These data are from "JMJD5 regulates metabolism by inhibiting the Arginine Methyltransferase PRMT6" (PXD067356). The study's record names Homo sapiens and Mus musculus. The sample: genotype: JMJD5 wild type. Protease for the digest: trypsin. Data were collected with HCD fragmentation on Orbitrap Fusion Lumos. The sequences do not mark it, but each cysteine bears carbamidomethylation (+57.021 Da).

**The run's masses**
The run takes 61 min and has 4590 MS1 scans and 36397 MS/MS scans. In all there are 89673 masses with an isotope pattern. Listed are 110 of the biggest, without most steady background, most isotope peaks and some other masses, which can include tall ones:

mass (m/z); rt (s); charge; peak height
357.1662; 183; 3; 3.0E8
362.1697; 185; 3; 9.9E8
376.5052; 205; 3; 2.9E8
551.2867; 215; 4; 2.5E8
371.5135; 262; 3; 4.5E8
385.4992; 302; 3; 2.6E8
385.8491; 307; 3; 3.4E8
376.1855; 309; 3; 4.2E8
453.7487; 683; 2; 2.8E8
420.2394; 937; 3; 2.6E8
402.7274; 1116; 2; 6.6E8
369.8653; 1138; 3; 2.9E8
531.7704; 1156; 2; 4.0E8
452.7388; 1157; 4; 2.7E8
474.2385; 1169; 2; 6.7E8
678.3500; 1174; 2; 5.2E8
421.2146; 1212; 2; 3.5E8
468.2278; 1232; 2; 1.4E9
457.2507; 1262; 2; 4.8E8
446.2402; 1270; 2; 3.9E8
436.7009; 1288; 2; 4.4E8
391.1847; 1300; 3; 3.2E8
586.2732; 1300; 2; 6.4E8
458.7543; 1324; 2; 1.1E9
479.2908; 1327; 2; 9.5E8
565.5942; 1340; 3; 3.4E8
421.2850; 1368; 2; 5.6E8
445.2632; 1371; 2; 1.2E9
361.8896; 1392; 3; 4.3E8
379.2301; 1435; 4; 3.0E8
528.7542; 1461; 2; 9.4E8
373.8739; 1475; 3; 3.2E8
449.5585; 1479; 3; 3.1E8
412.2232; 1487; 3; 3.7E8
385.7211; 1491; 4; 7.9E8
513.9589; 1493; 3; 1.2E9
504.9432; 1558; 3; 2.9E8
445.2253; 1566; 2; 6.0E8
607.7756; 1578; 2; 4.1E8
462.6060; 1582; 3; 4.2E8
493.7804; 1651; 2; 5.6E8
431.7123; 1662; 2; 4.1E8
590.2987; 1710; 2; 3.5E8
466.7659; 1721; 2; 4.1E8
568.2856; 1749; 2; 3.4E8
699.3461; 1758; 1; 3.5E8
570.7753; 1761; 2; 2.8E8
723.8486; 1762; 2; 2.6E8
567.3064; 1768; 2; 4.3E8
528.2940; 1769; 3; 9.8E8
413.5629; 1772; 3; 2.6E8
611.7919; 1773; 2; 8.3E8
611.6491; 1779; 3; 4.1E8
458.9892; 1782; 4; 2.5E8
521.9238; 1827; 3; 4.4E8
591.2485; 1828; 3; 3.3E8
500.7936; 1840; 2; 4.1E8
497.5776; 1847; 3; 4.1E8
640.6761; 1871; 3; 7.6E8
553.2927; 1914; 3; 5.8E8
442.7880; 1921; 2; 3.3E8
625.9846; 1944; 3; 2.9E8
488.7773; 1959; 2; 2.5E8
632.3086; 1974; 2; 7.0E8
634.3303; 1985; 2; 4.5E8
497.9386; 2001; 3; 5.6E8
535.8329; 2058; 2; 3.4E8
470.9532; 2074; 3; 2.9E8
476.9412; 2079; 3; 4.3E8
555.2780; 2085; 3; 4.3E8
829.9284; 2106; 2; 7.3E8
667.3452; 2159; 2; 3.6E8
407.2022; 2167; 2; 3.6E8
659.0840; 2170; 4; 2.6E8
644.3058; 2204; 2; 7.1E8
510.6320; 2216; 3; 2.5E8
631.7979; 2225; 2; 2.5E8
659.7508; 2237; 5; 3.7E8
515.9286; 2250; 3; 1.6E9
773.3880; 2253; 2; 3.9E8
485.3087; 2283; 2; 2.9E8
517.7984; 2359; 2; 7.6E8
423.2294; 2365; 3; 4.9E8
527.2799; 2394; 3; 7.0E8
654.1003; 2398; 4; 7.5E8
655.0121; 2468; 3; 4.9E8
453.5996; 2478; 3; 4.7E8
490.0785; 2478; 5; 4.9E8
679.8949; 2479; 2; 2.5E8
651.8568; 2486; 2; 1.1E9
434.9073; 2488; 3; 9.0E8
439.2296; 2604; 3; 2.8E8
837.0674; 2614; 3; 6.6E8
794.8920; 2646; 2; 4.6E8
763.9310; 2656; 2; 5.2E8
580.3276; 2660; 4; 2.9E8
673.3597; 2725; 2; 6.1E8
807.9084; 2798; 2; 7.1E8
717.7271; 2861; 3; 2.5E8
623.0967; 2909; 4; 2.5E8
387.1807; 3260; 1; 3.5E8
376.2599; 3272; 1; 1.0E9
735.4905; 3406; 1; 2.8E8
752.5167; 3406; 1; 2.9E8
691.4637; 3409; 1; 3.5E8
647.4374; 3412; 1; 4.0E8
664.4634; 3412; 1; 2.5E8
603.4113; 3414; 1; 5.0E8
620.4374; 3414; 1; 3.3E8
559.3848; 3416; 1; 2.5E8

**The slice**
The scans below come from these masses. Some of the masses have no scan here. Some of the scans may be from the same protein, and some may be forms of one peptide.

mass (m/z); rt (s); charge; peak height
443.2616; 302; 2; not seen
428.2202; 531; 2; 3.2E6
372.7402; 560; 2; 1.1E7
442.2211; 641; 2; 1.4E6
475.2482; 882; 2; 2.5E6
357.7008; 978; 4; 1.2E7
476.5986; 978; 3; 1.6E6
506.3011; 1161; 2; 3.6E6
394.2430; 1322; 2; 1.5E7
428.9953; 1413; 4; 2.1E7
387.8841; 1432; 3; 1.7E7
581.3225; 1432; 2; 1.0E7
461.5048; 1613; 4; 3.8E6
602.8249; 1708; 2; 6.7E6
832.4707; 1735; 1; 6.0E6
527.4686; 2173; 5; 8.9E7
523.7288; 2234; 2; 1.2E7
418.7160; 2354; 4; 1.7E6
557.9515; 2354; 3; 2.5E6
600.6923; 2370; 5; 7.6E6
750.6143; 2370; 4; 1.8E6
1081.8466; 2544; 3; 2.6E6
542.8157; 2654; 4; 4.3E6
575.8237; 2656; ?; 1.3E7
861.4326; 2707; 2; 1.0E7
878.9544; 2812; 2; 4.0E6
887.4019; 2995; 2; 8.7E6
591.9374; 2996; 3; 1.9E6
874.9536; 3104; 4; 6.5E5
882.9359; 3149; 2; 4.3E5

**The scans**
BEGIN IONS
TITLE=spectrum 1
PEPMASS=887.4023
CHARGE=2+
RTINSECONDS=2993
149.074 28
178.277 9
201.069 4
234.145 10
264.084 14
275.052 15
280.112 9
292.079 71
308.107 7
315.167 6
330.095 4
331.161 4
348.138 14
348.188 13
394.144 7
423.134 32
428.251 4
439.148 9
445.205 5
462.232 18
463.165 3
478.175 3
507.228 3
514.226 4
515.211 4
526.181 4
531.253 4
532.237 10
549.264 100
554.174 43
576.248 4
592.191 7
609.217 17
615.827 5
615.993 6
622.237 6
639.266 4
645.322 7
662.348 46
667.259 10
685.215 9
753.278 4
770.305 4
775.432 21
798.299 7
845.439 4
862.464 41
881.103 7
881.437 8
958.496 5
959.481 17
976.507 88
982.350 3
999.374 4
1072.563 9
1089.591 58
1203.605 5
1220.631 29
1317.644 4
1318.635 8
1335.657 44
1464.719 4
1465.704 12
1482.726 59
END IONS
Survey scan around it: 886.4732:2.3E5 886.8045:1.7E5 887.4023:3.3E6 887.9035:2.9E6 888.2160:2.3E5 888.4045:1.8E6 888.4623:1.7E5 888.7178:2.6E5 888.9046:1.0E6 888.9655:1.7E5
Peak labels:
234.15,y2
348.19,y3
462.23,y4
549.26,y5
662.35,y6
775.43,y7
862.46,y8
976.51,y9
1089.59,y10
1220.63,y11
1335.66,y12
1482.73,y13
292.08,b2
439.15,b3
554.17,b4
685.22,b5
798.30,b6
999.37,b8
331.16,y3-NH3
445.21,y4-NH3
531.25,y5-H2O
532.24,y5-NH3
645.32,y6-NH3
845.44,y8-NH3
958.50,y9-H2O
959.48,y9-NH3
1072.56,y10-NH3
1203.61,y11-NH3
1317.64,y12-H2O
1318.64,y12-NH3
1464.72,y13-H2O
1465.70,y13-NH3
982.35,b8-NH3
264.08,a2
526.18,a4
770.31,a6
280.11,int. CF-CO
308.11,int. CF
315.17,int. LNS
394.14,int. FDM
423.13,int. CFD
428.25,int. LNSL
507.23,int. FDML
Best candidate: MCFDMLNSLISNNSK (prob. 99%)
From: MLX-interacting protein (MLXIP, Q9HAP2)

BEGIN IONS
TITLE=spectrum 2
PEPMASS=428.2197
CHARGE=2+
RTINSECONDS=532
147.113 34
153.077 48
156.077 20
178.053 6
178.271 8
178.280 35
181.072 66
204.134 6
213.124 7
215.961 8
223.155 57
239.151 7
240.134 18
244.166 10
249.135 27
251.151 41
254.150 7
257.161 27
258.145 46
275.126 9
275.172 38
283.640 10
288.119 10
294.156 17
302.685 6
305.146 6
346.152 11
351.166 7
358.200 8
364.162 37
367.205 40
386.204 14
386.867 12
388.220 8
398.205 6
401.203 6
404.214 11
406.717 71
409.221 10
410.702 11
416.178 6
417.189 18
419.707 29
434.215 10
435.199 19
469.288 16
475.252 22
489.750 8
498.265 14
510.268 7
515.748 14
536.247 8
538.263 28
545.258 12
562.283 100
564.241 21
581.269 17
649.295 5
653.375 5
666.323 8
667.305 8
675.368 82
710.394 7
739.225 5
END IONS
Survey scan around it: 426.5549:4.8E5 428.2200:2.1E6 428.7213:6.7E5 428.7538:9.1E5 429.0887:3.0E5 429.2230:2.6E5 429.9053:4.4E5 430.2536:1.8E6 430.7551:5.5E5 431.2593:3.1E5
Peak labels:
147.11,y1
275.17,y2
404.21,y3
475.25,y4
562.28,y5
675.37,y6
181.07,b1
294.16,b2
581.27,b5
257.16,y2-H2O
258.15,y2-NH3
386.20,y3-H2O
545.26,y5-NH3
434.22,b4-H2O
153.08,a1
419.71,precursor-NH3(2+)
288.12,int. SAE
401.20,int. ISAE
416.18,int. SAEQ
Best candidate: (carb)-HISAEQK (prob. 90%)
From: MLX-interacting protein (MLXIP, Q9HAP2) (or a close relative)

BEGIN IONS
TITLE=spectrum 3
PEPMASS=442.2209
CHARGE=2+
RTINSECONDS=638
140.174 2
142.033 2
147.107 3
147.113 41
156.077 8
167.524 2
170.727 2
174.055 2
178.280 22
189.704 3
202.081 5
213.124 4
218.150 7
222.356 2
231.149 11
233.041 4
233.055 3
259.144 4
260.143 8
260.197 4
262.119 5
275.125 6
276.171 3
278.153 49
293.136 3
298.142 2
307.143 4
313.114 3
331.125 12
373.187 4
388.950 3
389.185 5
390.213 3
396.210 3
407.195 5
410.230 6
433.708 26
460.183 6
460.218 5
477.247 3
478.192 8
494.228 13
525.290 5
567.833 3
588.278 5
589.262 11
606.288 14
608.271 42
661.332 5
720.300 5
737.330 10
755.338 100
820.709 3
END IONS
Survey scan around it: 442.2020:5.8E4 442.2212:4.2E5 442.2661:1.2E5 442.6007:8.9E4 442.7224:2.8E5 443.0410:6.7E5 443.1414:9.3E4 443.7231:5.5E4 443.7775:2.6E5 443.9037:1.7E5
Peak labels:
147.11,y1
278.15,y2
407.20,y3
494.23,y4
608.27,y5
755.34,y6
276.17,b2
390.21,b3
477.25,b4
606.29,b5
737.33,b6
260.14,y2-H2O
389.19,y3-H2O
259.14,b2-NH3
373.19,b3-NH3
460.22,b4-NH3
588.28,b5-H2O
589.26,b5-NH3
720.30,b6-NH3
433.71,precursor-NH3(2+)
202.08,int. NS
262.12,int. FN
313.11,int. NSE-H2O
331.13,int. NSE
478.19,int. FNSE
Best candidate: KFNSEMK (prob. 99%)
From: DNA-directed RNA polymerase III subunit RPC2 (POLR3B, Q9NW08)

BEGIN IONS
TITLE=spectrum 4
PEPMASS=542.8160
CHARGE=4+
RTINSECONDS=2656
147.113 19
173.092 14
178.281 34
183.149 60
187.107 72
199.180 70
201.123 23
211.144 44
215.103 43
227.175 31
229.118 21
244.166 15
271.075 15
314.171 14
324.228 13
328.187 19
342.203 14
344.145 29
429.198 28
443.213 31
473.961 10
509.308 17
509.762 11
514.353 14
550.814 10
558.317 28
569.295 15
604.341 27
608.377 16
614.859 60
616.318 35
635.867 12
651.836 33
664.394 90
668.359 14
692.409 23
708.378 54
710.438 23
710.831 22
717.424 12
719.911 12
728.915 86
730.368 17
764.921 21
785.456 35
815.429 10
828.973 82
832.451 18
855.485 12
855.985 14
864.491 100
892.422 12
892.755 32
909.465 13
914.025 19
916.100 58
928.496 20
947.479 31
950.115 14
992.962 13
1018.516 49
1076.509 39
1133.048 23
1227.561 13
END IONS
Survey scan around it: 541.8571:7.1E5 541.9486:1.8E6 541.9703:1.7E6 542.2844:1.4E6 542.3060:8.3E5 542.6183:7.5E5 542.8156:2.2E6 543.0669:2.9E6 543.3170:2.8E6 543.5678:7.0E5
Peak labels:
147.11,y1
558.32,y9(2+)
614.86,y10(2+)
664.39,y11(2+)
728.92,y12(2+)
785.46,y13(2+)
828.97,y14(2+)
864.49,y15(2+)
914.03,y16(2+)
227.18,b2
342.20,b3
719.91,y12-H2O(2+)
855.49,y15-H2O(2+)
855.99,y15-NH3(2+)
199.18,a2
328.19,int. LDV
Best candidate: ILDVASLEVLNEVNRRSLK (prob. 99%)
From: Stalled ribosome sensor GCN1 (GCN1, Q92616)

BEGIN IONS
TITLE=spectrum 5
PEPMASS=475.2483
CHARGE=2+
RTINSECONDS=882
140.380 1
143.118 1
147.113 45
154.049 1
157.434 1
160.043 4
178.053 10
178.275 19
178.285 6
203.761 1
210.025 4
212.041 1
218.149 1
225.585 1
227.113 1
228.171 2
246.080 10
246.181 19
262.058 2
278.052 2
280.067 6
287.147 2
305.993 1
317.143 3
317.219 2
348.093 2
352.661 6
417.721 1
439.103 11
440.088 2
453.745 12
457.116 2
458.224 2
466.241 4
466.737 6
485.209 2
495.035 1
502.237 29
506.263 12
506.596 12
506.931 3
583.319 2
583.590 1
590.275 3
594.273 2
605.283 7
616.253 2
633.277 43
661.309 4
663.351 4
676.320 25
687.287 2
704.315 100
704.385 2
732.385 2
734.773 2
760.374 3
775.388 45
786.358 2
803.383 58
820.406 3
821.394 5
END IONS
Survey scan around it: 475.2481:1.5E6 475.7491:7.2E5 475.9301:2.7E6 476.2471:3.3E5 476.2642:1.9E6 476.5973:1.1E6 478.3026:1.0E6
Peak labels:
147.11,y1
246.18,y2
317.22,y3
663.35,y6
287.15,b2
502.24,b4
633.28,b5
317.14,b5(2+)
704.32,b6
352.66,b6(2+)
803.38,b7
228.17,y2-H2O
485.21,b4-NH3
616.25,b5-NH3
687.29,b6-NH3
786.36,b7-NH3
605.28,a5
676.32,a6
775.39,a7
466.24,precursor-H2O(2+)
466.74,precursor-NH3(2+)
Best candidate: (carb)-SRTNMAVK (prob. 85%)
From: DNA-directed RNA polymerase III subunit RPC2 (POLR3B, Q9NW08)

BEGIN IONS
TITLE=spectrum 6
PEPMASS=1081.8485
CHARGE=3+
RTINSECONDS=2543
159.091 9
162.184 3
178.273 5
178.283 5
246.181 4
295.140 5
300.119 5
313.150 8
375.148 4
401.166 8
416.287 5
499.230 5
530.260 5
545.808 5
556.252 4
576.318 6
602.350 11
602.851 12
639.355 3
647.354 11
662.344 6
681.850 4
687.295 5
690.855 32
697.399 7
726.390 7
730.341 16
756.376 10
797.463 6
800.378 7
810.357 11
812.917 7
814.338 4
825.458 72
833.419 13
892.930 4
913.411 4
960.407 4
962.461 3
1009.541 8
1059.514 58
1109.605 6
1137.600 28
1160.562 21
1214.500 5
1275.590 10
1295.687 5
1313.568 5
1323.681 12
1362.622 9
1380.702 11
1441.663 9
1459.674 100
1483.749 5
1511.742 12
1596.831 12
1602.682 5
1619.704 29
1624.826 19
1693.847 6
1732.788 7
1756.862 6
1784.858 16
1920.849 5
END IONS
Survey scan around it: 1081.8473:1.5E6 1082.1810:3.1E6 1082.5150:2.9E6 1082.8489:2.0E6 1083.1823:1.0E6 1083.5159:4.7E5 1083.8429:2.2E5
Peak labels:
246.18,y2
416.29,y4
576.32,y5
647.35,y6
833.42,y8
962.46,y9
1059.51,y10
530.26,y10(2+)
1160.56,y11
1275.59,y12
1362.62,y13
1459.67,y14
730.34,y14(2+)
1619.70,y15
810.36,y15(2+)
1732.79,y16
1920.85,y18
697.40,b7
825.46,b8
1009.54,b10
1137.60,b11
1323.68,b12
662.34,b12(2+)
1380.70,b13
690.86,b13(2+)
1511.74,b14
756.38,b14(2+)
1624.83,b15
812.92,b15(2+)
1784.86,b16
892.93,b16(2+)
1441.66,y14-H2O
1602.68,y15-NH3
681.85,b13-H2O(2+)
797.46,a8
1109.61,a11
1295.69,a12
1483.75,a14
1596.83,a15
1756.86,a16
295.14,int. QPS-H2O
300.12,int. PSD
313.15,int. QPS
375.15,int. WGM
401.17,int. PSDT
499.23,int. PSQW
556.25,int. PSQWG
687.30,int. PSQWGM
159.09,immonium W
Best candidate: VSGPRSLQPSQWGMLCPSDTPEGEACGLVK (prob. 99%)
From: DNA-directed RNA polymerase III subunit RPC2 (POLR3B, Q9NW08)

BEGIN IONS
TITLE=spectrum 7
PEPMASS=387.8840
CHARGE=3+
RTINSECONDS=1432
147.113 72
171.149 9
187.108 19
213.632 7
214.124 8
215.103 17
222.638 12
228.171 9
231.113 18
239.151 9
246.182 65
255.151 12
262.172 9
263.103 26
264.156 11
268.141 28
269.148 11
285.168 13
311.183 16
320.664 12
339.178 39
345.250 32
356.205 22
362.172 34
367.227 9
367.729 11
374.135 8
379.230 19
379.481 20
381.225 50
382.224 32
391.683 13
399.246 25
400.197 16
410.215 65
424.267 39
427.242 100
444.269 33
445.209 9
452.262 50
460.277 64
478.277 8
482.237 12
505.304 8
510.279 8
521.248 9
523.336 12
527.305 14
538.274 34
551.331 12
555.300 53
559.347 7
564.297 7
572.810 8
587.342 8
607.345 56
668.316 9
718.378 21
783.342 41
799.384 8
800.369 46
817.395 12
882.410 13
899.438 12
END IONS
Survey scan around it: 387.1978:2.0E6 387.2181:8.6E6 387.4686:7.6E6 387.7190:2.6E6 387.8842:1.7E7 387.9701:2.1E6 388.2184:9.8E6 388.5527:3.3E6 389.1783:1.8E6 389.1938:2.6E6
Peak labels:
147.11,y1
246.18,y2
345.25,y3
460.28,y4
607.35,y5
285.17,b2
356.21,b3
427.24,b4
214.12,b4(2+)
555.30,b5
817.40,b7
228.17,y2-H2O
718.38,y6-NH3
268.14,b2-NH3
339.18,b3-NH3
410.22,b4-NH3
538.27,b5-NH3
269.15,b5-H2O(2+)
799.38,b7-H2O
800.37,b7-NH3
400.20,b7-H2O(2+)
899.44,b8-NH3
399.25,a4
527.31,a5
187.11,int. DV-CO
215.10,int. DV
263.10,int. FD
362.17,int. FDV
Best candidate: QRAAQFDVVK (prob. 99%)
From: DNA-directed RNA polymerase III subunit RPC2 (POLR3B, Q9NW08)

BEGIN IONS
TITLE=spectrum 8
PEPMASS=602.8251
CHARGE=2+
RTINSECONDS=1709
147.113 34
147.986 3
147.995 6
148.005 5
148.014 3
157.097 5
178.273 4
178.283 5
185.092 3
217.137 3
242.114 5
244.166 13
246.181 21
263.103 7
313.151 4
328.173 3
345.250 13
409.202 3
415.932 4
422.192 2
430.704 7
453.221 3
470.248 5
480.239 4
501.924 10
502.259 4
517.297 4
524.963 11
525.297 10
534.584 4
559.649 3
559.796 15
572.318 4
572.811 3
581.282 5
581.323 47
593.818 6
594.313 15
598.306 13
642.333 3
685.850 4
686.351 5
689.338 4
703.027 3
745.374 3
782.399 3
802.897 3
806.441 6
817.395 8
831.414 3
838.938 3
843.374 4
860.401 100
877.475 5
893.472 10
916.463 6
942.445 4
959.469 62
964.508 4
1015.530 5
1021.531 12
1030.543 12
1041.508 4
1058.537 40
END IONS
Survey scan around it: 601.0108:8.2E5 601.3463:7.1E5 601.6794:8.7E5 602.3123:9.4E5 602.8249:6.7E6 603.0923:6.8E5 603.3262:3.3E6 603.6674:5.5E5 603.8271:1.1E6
Relative to scan 7, this peptide measures about 43.01 Da heavier. Recurring here: that scan's y1, y2 and y3. Moved by the same mass: that scan's b2 to 328.17, b4 to 470.25, b5 to 598.31, b7 to 860.40.
Peak labels:
147.11,y1
246.18,y2
345.25,y3
806.44,y7
877.48,y8
517.30,y9(2+)
328.17,b2
470.25,b4
598.31,b5
745.37,b6
860.40,b7
430.70,b7(2+)
959.47,b8
480.24,b8(2+)
1058.54,b9
453.22,b4-NH3
581.28,b5-NH3
843.37,b7-NH3
422.19,b7-NH3(2+)
942.45,b8-NH3
1041.51,b9-NH3
1030.54,a9
593.82,precursor-H2O(2+)
594.31,precursor-NH3(2+)
263.10,int. FD
Best candidate: (carb)-QRAAQFDVVK (prob. 75%)
From: DNA-directed RNA polymerase III subunit RPC2 (POLR3B, Q9NW08), if the peptide is right

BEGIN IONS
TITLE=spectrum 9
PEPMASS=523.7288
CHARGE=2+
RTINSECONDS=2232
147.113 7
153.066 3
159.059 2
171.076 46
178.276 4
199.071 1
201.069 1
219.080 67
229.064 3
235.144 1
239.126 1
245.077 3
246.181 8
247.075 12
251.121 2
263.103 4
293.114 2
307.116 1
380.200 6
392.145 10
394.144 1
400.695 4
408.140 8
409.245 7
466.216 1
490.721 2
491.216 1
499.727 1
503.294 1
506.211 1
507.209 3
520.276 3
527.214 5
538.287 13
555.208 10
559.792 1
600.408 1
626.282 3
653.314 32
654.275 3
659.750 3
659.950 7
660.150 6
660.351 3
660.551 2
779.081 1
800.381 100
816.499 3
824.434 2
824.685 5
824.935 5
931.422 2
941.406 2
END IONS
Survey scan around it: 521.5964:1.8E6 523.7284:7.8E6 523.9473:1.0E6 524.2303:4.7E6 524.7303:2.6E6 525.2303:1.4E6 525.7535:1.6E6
Peak labels:
147.11,y1
246.18,y2
409.25,y3
538.29,y4
653.31,y5
800.38,y6
400.70,y6(2+)
931.42,y7
466.22,y7(2+)
247.08,b2
394.14,b3
520.28,y4-H2O
229.06,b2-H2O
219.08,a2
245.08,int. DE
263.10,int. FD
293.11,int. EY
392.15,int. FDE
408.14,int. DEY
507.21,int. DEYV
555.21,int. FDEY
Best candidate: DMFDEYVK (prob. 99%)
From: MLX-interacting protein (MLXIP, Q9HAP2)

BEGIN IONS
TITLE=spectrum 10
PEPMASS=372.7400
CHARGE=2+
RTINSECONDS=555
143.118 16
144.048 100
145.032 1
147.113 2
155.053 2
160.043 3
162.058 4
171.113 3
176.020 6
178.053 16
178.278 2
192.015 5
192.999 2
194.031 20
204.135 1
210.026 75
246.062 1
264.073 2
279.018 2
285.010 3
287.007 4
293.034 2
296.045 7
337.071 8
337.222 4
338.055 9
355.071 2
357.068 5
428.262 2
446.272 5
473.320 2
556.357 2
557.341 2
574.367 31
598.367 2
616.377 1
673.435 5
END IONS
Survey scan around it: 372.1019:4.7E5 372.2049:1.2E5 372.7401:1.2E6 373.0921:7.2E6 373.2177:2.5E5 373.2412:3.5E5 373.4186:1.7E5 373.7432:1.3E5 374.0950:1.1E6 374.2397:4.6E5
Peak labels:
147.11,y1
204.14,y2
473.32,y4
574.37,y5
673.44,y6
337.22,y6(2+)
171.11,b2
428.26,b4
598.37,b6
556.36,y5-H2O
557.34,y5-NH3
143.12,a2
Best candidate: AVTRIGK (prob. 99%)
From: MLX-interacting protein (MLXIP, Q9HAP2)

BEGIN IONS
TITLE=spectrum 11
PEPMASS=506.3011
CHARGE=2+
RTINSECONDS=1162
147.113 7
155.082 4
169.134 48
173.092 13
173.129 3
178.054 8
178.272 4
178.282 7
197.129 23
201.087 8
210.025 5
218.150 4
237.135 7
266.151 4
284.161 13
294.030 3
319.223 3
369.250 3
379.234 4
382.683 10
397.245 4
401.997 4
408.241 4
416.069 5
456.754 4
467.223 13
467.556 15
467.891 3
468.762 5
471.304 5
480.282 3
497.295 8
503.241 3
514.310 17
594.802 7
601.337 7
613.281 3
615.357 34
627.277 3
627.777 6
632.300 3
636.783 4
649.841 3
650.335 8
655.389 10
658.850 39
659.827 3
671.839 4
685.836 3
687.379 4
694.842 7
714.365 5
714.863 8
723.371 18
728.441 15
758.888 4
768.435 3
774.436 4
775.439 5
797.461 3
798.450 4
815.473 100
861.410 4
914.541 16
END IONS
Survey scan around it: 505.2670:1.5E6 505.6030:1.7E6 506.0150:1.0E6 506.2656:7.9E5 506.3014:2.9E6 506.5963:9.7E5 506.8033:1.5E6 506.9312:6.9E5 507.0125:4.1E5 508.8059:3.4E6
Peak labels:
147.11,y1
514.31,y5
615.36,y6
728.44,y7
815.47,y8
408.24,y8(2+)
914.54,y9
197.13,b2
284.16,b3
397.25,b4
768.44,b8
797.46,y8-H2O
798.45,y8-NH3
266.15,b3-H2O
379.23,b4-H2O
480.28,b5-H2O
169.13,a2
369.25,a4
497.30,precursor-H2O(2+)
Best candidate: PVSLTGGRPK (prob. 99%)
From: MLX-interacting protein (MLXIP, Q9HAP2)

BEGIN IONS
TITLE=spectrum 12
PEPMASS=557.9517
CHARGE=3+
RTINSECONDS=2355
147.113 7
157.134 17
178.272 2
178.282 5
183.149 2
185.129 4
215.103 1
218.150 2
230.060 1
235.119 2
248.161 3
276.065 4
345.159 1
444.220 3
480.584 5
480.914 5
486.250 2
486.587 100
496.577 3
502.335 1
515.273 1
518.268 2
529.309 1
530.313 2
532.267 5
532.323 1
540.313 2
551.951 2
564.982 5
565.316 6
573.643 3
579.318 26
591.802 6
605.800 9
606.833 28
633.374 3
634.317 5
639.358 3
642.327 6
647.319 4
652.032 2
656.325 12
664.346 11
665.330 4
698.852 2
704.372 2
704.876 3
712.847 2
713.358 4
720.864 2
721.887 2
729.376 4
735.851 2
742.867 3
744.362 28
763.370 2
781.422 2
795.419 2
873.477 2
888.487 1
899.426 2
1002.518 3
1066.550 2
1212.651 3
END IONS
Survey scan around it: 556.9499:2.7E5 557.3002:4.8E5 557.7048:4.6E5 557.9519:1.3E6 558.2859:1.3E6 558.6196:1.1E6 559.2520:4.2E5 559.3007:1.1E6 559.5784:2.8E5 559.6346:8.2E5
Peak labels:
147.11,y1
218.15,y2
873.48,y8
1002.52,y9
1212.65,y11
606.83,y11(2+)
664.35,y12(2+)
744.36,y13(2+)
496.58,y13(3+)
185.13,b2
345.16,b3
763.37,b14(2+)
735.85,y13-NH3(2+)
157.13,a2
551.95,precursor-H2O(3+)
Best candidate: ALCDPLEEVREAAAK (prob. 99%)
From: Stalled ribosome sensor GCN1 (GCN1, Q92616)

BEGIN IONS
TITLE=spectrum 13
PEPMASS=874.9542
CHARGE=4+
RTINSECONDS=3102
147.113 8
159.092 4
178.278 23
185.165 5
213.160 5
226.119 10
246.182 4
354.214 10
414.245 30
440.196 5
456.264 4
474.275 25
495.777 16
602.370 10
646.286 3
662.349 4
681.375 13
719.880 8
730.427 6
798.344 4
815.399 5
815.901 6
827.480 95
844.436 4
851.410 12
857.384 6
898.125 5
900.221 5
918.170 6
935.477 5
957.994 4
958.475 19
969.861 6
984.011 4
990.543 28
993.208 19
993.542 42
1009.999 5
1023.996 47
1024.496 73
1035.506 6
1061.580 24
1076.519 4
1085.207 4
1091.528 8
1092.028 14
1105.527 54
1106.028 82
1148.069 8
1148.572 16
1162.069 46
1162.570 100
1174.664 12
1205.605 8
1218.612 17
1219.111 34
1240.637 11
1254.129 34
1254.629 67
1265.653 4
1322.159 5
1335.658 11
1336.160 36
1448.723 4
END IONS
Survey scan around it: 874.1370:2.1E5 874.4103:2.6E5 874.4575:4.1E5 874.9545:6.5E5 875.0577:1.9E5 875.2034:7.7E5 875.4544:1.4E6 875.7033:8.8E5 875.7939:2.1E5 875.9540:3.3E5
Peak labels:
147.11,y1
246.18,y2
474.28,y4
602.37,y5
730.43,y6
827.48,y7
414.25,y7(2+)
990.54,y8
495.78,y8(2+)
1061.58,y9
1174.66,y10
851.41,b15(2+)
958.48,b17(2+)
1024.00,b18(2+)
1105.53,b19(2+)
1162.07,b20(2+)
1218.61,b21(2+)
1254.13,b22(2+)
1335.66,b23(2+)
456.26,y4-H2O
226.12,int. PQ
354.21,int. PQK
681.38,int. PQKPMV
1024.50,b18(2+) M+1
1106.03,b19(2+) M+1
1162.57,b20(2+) M+1
1219.11,b21(2+) M+1
1254.63,b22(2+) M+1
Best candidate: (pyro)-QAMGTIGYNQRNRIDTLMYLLAYPQKPMVK (prob. 90%)
From: DNA-directed RNA polymerase III subunit RPC2 (POLR3B, Q9NW08)

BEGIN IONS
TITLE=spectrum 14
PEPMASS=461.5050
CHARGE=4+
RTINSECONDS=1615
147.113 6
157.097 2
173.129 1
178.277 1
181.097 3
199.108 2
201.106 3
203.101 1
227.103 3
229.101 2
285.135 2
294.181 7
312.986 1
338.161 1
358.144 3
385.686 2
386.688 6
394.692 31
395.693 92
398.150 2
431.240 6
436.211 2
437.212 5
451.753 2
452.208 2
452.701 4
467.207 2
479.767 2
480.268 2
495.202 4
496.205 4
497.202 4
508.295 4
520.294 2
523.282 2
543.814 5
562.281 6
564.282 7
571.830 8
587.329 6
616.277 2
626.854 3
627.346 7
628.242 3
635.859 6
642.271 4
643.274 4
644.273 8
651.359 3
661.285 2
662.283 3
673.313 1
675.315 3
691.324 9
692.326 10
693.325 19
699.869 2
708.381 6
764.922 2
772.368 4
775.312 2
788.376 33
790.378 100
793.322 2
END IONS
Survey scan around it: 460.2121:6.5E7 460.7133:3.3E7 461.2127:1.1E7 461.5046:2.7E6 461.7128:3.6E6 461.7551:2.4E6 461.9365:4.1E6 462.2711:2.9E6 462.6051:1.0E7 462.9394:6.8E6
Peak labels:
147.11,y1
451.75,y7(2+)
508.30,y8(2+)
543.81,y9(2+)
587.33,y10(2+)
651.36,y11(2+)
708.38,y12(2+)
764.92,y13(2+)
157.10,b2
699.87,y12-NH3(2+)
Best candidate: GVASLNQSALSRPMQRK (prob. 90%)
From: Roquin-2 (RC3H2, Q9HBD1)
Another precursor seems to contribute: MPEMHFK, charge 2, m/z 460.21; its peaks: b2 229.10, y2 294.18, b3 358.14, y3 431.24, y4 562.28, y5 691.32, y6 788.38

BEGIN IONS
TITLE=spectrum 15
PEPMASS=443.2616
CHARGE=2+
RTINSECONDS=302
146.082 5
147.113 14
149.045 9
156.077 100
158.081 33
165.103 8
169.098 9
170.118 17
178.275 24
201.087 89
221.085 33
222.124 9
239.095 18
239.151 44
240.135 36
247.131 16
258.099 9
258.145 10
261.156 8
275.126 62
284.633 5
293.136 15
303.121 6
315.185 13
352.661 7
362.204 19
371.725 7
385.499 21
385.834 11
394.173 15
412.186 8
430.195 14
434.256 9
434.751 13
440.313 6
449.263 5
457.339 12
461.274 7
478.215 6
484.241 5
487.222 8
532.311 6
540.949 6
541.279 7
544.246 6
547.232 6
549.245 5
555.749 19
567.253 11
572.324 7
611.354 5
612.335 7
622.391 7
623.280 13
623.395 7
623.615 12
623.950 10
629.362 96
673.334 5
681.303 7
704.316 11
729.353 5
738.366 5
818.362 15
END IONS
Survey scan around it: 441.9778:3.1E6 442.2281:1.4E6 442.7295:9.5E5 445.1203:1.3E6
Peak labels:
147.11,y1
261.16,y2
362.20,y3
461.27,y4
532.31,y5
629.36,y6
315.19,y6(2+)
258.15,y5-NH3(2+)
611.35,y6-H2O
612.34,y6-NH3
239.15,b2-H2O
240.14,b2-NH3
434.26,precursor-H2O(2+)
434.75,precursor-NH3(2+)
Best candidate: QKPAVTNK (prob. 99%)
From: DNA-directed RNA polymerase III subunit RPC2 (POLR3B, Q9NW08)

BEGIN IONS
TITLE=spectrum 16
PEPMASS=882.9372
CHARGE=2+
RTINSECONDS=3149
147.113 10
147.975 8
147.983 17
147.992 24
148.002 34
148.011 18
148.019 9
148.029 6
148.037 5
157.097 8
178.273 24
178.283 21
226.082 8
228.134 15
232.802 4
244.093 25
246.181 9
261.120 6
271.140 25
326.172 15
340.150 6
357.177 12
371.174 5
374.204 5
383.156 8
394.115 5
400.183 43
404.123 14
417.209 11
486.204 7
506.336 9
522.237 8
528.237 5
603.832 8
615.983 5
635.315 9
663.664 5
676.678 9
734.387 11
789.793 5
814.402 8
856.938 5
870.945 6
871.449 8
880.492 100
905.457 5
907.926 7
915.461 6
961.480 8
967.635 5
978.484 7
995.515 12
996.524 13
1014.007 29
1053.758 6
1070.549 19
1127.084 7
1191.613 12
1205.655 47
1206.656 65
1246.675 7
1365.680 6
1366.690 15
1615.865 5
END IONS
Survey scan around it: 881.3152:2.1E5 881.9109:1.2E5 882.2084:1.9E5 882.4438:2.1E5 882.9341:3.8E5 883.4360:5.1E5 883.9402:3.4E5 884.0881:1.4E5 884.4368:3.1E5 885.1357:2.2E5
Peak labels:
147.11,y1
246.18,y2
506.34,y4
880.49,y8
995.52,y9
1205.66,y11
1365.68,y12
157.10,b1
271.14,b2
400.18,b3
978.48,y9-NH3
383.16,b3-NH3
326.17,int. PLD
371.17,int. CPL
404.12,int. NEC
486.20,int. CPLD
522.24,int. PGGYF
635.32,int. PGGYFI
996.52,y9 M+1
1206.66,y11 M+1
Best candidate: (carb)-LNECPLDPGGYFIVK (prob. 85%)
From: DNA-directed RNA polymerase III subunit RPC2 (POLR3B, Q9NW08)

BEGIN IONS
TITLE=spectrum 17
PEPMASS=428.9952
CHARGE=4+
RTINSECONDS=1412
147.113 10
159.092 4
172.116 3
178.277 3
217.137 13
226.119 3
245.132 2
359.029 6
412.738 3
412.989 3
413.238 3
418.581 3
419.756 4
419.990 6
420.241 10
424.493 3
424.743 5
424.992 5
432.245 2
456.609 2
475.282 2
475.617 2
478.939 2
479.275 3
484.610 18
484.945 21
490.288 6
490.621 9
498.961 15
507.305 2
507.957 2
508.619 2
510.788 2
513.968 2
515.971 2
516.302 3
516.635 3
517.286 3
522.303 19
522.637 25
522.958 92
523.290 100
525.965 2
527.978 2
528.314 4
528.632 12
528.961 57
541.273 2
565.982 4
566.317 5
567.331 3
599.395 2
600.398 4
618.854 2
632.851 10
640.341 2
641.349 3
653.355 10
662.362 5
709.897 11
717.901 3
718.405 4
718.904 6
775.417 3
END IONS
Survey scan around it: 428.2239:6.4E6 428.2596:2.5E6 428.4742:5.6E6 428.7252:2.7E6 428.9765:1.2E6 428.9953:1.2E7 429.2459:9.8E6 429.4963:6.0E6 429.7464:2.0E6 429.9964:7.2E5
Peak labels: no assignments
Best candidate: unidentified

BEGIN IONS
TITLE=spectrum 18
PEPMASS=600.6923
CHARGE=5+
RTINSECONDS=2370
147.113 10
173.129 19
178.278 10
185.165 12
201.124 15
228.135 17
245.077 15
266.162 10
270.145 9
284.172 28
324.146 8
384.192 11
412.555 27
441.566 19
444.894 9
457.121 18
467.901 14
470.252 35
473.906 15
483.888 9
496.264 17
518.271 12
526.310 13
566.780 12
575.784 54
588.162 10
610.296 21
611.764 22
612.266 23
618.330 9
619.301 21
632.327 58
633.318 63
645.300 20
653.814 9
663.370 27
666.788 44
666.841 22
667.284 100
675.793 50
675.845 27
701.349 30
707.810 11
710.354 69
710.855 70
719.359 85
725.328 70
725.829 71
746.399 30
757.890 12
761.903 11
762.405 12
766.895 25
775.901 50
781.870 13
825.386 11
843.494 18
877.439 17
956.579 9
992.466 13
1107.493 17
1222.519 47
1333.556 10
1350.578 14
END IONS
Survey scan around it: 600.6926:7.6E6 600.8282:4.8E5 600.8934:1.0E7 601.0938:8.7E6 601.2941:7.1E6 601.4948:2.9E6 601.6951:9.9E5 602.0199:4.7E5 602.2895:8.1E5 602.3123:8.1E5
Peak labels:
147.11,y1
284.17,y2
470.25,y3
633.32,y4
746.40,y5
877.44,y6
992.47,y7
1107.49,y8
1222.52,y9
611.76,y9(2+)
1350.58,y10
675.79,y10(2+)
725.33,y11(2+)
483.89,y11(3+)
781.87,y12(2+)
825.39,y13(2+)
526.31,b4
663.37,b5
518.27,b8(2+)
575.78,b9(2+)
384.19,b9(3+)
632.33,b10(2+)
675.85,b11(2+)
719.36,b12(2+)
775.90,b13(2+)
266.16,y2-H2O
1333.56,y10-NH3
666.79,y10-H2O(2+)
667.28,y10-NH3(2+)
566.78,b9-H2O(2+)
666.84,b11-H2O(2+)
710.35,b12-H2O(2+)
766.90,b13-H2O(2+)
173.13,int. LS-CO
201.12,int. LS
228.14,int. VQ
245.08,int. DE
324.15,int. WH
612.27,y9(2+) M+1
710.86,b12-H2O(2+) M+1
725.83,y11(2+) M+1
Best candidate: RLQQHKDEDLSSLVQDDDMLYWHK (prob. 99%)
From: MLX-interacting protein (MLXIP, Q9HAP2)

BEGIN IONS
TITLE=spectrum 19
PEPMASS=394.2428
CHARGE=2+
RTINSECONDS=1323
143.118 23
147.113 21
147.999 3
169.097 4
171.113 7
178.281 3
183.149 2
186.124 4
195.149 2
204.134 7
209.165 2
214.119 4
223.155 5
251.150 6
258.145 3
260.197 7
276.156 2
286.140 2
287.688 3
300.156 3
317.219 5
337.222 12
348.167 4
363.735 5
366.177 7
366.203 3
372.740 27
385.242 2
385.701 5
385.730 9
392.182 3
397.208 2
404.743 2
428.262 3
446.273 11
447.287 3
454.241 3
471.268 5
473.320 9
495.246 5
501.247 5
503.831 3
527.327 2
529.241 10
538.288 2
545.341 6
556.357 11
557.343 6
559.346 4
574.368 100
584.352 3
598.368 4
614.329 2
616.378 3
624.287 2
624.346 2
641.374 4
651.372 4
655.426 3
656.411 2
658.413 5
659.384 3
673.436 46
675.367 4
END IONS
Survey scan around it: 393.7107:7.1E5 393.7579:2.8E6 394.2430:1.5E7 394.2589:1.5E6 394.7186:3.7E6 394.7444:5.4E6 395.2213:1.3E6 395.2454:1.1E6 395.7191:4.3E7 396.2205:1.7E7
Relative to scan 10, this peptide measures about 43.01 Da heavier. The peaks in common include scan 10's y1, y2, y4, y5, y6 and y6(2+). Moved by the same mass: that scan's b2 to 214.12, b4 to 471.27, b6 to 641.37.
Peak labels:
147.11,y1
204.13,y2
317.22,y3
473.32,y4
574.37,y5
287.69,y5(2+)
673.44,y6
337.22,y6(2+)
214.12,b2
471.27,b4
584.35,b5
641.37,b6
556.36,y5-H2O
557.34,y5-NH3
655.43,y6-H2O
656.41,y6-NH3
454.24,b4-NH3
624.35,b6-NH3
186.12,a2
385.24,precursor-H2O(2+)
385.73,precursor-NH3(2+)
143.12,int. IG-CO
171.11,int. IG
428.26,int. TRIG
Best candidate: (carb)-AVTRIGK (prob. 85%)
From: MLX-interacting protein (MLXIP, Q9HAP2)

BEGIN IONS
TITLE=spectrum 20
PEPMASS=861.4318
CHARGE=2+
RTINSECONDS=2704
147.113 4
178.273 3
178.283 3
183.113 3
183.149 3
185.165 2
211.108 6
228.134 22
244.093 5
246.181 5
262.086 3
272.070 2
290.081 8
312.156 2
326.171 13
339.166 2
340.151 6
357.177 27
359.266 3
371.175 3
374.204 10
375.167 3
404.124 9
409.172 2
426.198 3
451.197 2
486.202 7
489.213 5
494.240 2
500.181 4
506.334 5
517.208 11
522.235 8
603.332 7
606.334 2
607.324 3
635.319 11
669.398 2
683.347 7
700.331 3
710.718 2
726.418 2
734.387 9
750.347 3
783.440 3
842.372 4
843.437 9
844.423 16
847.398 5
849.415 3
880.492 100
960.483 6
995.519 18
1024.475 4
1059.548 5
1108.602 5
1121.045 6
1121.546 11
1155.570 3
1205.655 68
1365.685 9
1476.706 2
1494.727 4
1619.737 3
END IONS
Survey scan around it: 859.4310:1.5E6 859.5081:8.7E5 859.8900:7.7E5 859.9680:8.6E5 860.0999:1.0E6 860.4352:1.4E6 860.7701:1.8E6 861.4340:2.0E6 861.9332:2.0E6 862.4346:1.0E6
Relative to scan 16, this peptide measures about 43.01 Da lighter. The peaks in common include scan 16's y1, y2, y4, y8, y9, y11 and y12. Shifted by that mass: that scan's b2 to 228.13, b3 to 357.18.
Peak labels:
147.11,y1
246.18,y2
359.27,y3
506.33,y4
669.40,y5
726.42,y6
783.44,y7
880.49,y8
995.52,y9
1108.60,y10
1205.66,y11
603.33,y11(2+)
1365.69,y12
683.35,y12(2+)
1494.73,y13
228.13,b2
357.18,b3
517.21,b4
842.37,b7
211.11,b2-NH3
339.17,b3-H2O
340.15,b3-NH3
500.18,b4-NH3
489.21,a4
244.09,int. NE
262.09,int. EC-CO
272.07,int. EC-H2O
290.08,int. EC
326.17,int. PLD
371.18,int. CPL
375.17,int. PGGY
404.12,int. NEC
486.20,int. CPLD
522.24,int. PGGYF
635.32,int. PGGYFI
Best candidate: LNECPLDPGGYFIVK (prob. 99%)
From: DNA-directed RNA polymerase III subunit RPC2 (POLR3B, Q9NW08)

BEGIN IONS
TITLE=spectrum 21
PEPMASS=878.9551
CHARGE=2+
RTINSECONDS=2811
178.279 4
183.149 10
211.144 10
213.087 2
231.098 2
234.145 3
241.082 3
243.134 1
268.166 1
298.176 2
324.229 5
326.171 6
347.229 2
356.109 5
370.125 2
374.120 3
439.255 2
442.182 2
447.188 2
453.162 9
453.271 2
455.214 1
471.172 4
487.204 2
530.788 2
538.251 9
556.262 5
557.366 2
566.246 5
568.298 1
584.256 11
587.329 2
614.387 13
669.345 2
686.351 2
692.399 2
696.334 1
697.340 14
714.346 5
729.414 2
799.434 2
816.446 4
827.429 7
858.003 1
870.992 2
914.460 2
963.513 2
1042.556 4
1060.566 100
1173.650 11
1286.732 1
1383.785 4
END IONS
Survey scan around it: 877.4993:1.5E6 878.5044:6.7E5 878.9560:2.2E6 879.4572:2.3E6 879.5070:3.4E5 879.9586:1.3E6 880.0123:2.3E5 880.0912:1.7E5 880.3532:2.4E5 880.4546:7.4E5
Peak labels:
234.15,y2
347.23,y3
557.37,y5
614.39,y6
729.41,y7
816.45,y8
963.51,y9
1060.57,y10
530.79,y10(2+)
1173.65,y11
587.33,y11(2+)
1286.73,y12
1383.79,y13
692.40,y13(2+)
374.12,b3
471.17,b4
584.26,b5
697.34,b6
1042.56,y10-H2O
241.08,b2-H2O
356.11,b3-H2O
453.16,b4-H2O
566.25,b5-H2O
231.10,a2
556.26,a5
669.35,a6
183.15,int. PI-CO
211.14,int. PI
213.09,int. DP
268.17,int. GPI
324.23,int. PII
326.17,int. DPI
439.26,int. DPII
447.19,int. PFSD
455.21,int. EDPI
Best candidate: EEDPIIPFSDGPIISK (prob. 99%)
From: Roquin-2 (RC3H2, Q9HBD1)

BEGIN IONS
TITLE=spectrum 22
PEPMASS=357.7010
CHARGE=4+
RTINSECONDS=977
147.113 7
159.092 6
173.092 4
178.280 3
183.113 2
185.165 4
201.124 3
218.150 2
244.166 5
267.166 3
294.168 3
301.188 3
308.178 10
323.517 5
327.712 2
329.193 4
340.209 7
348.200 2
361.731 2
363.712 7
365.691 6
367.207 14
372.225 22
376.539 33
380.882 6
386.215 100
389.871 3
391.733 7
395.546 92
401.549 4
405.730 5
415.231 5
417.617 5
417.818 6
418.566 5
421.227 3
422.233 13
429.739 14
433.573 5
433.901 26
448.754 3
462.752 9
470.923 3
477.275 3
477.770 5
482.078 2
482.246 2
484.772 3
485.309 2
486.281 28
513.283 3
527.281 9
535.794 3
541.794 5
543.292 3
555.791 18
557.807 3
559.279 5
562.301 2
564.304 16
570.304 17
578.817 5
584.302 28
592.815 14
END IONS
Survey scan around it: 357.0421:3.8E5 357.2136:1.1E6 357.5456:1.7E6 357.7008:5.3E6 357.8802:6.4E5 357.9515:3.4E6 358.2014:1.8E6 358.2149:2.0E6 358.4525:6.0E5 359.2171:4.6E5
Peak labels:
147.11,y1
244.17,y2
301.19,y3
415.23,y5
535.79,b8(2+)
564.30,b9(2+)
376.54,b9(3+)
592.82,b10(2+)
395.55,b10(3+)
340.21,b5-NH3(2+)
405.73,b6-NH3(2+)
527.28,b8-NH3(2+)
555.79,b9-NH3(2+)
584.30,b10-NH3(2+)
159.09,immonium W
Best candidate: VRRQRMWGGGPK (prob. 90%)
From: DNA-directed RNA polymerase III subunit RPC2 (POLR3B, Q9NW08)

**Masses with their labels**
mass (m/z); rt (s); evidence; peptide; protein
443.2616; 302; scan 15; QKPAVTNK; POLR3B
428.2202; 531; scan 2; (carb)-HISAEQK; MLXIP (or a close relative)
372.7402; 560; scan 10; AVTRIGK; MLXIP
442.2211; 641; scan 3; KFNSEMK; POLR3B
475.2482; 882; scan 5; (carb)-SRTNMAVK; POLR3B
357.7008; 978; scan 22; VRRQRMWGGGPK; POLR3B
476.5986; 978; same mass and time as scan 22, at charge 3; VRRQRMWGGGPK; POLR3B
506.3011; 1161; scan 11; PVSLTGGRPK; MLXIP
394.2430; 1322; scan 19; (carb)-AVTRIGK; MLXIP
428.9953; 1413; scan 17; unknown; -
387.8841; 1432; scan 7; QRAAQFDVVK; POLR3B
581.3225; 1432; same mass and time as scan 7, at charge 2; QRAAQFDVVK; POLR3B
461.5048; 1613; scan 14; GVASLNQSALSRPMQRK; RC3H2
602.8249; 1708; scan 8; (carb)-QRAAQFDVVK (uncertain); POLR3B, if the peptide is right
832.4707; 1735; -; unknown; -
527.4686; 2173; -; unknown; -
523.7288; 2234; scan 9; DMFDEYVK; MLXIP
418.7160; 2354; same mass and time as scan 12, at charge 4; ALCDPLEEVREAAAK; GCN1
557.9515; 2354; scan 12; ALCDPLEEVREAAAK; GCN1
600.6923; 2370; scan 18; RLQQHKDEDLSSLVQDDDMLYWHK; MLXIP
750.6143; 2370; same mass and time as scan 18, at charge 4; RLQQHKDEDLSSLVQDDDMLYWHK; MLXIP
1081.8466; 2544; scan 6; VSGPRSLQPSQWGMLCPSDTPEGEACGLVK; POLR3B
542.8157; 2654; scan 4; ILDVASLEVLNEVNRRSLK; GCN1
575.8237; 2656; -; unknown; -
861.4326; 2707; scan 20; LNECPLDPGGYFIVK; POLR3B
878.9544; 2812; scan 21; EEDPIIPFSDGPIISK; RC3H2
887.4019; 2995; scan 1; MCFDMLNSLISNNSK; MLXIP
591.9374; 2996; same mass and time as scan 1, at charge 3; MCFDMLNSLISNNSK; MLXIP
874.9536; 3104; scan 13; (pyro)-QAMGTIGYNQRNRIDTLMYLLAYPQKPMVK; POLR3B
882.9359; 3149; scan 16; (carb)-LNECPLDPGGYFIVK; POLR3B

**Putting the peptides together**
- Scans 1, 2, 9, 10, 11, 18 and 19: 6 peptides of MLX-interacting protein (MLXIP, Q9HAP2). These scans cover residues 232-255, 543-552, 724-730, 737-751, 818-825 and 908-914 of its 919 residues. 1 of the peptides could also come from a close relative.
- Scans 3, 5, 6, 7, 13, 15, 16, 20 and 22: 8 peptides of DNA-directed RNA polymerase III subunit RPC2 (POLR3B, Q9NW08). These scans cover residues 158-172, 212-219, 291-302, 379-385, 395-404, 465-494, 602-609 and 692-721 of its 1133 residues. Scan 8 may belong here too.
- Scans 4 and 12: 2 peptides of Stalled ribosome sensor GCN1 (GCN1, Q92616). These scans cover residues 2013-2027 and 2635-2653 of its 2671 residues.
- Scans 14 and 21: 2 peptides of Roquin-2 (RC3H2, Q9HBD1). These scans cover residues 117-133 and 889-904 of its 1191 residues.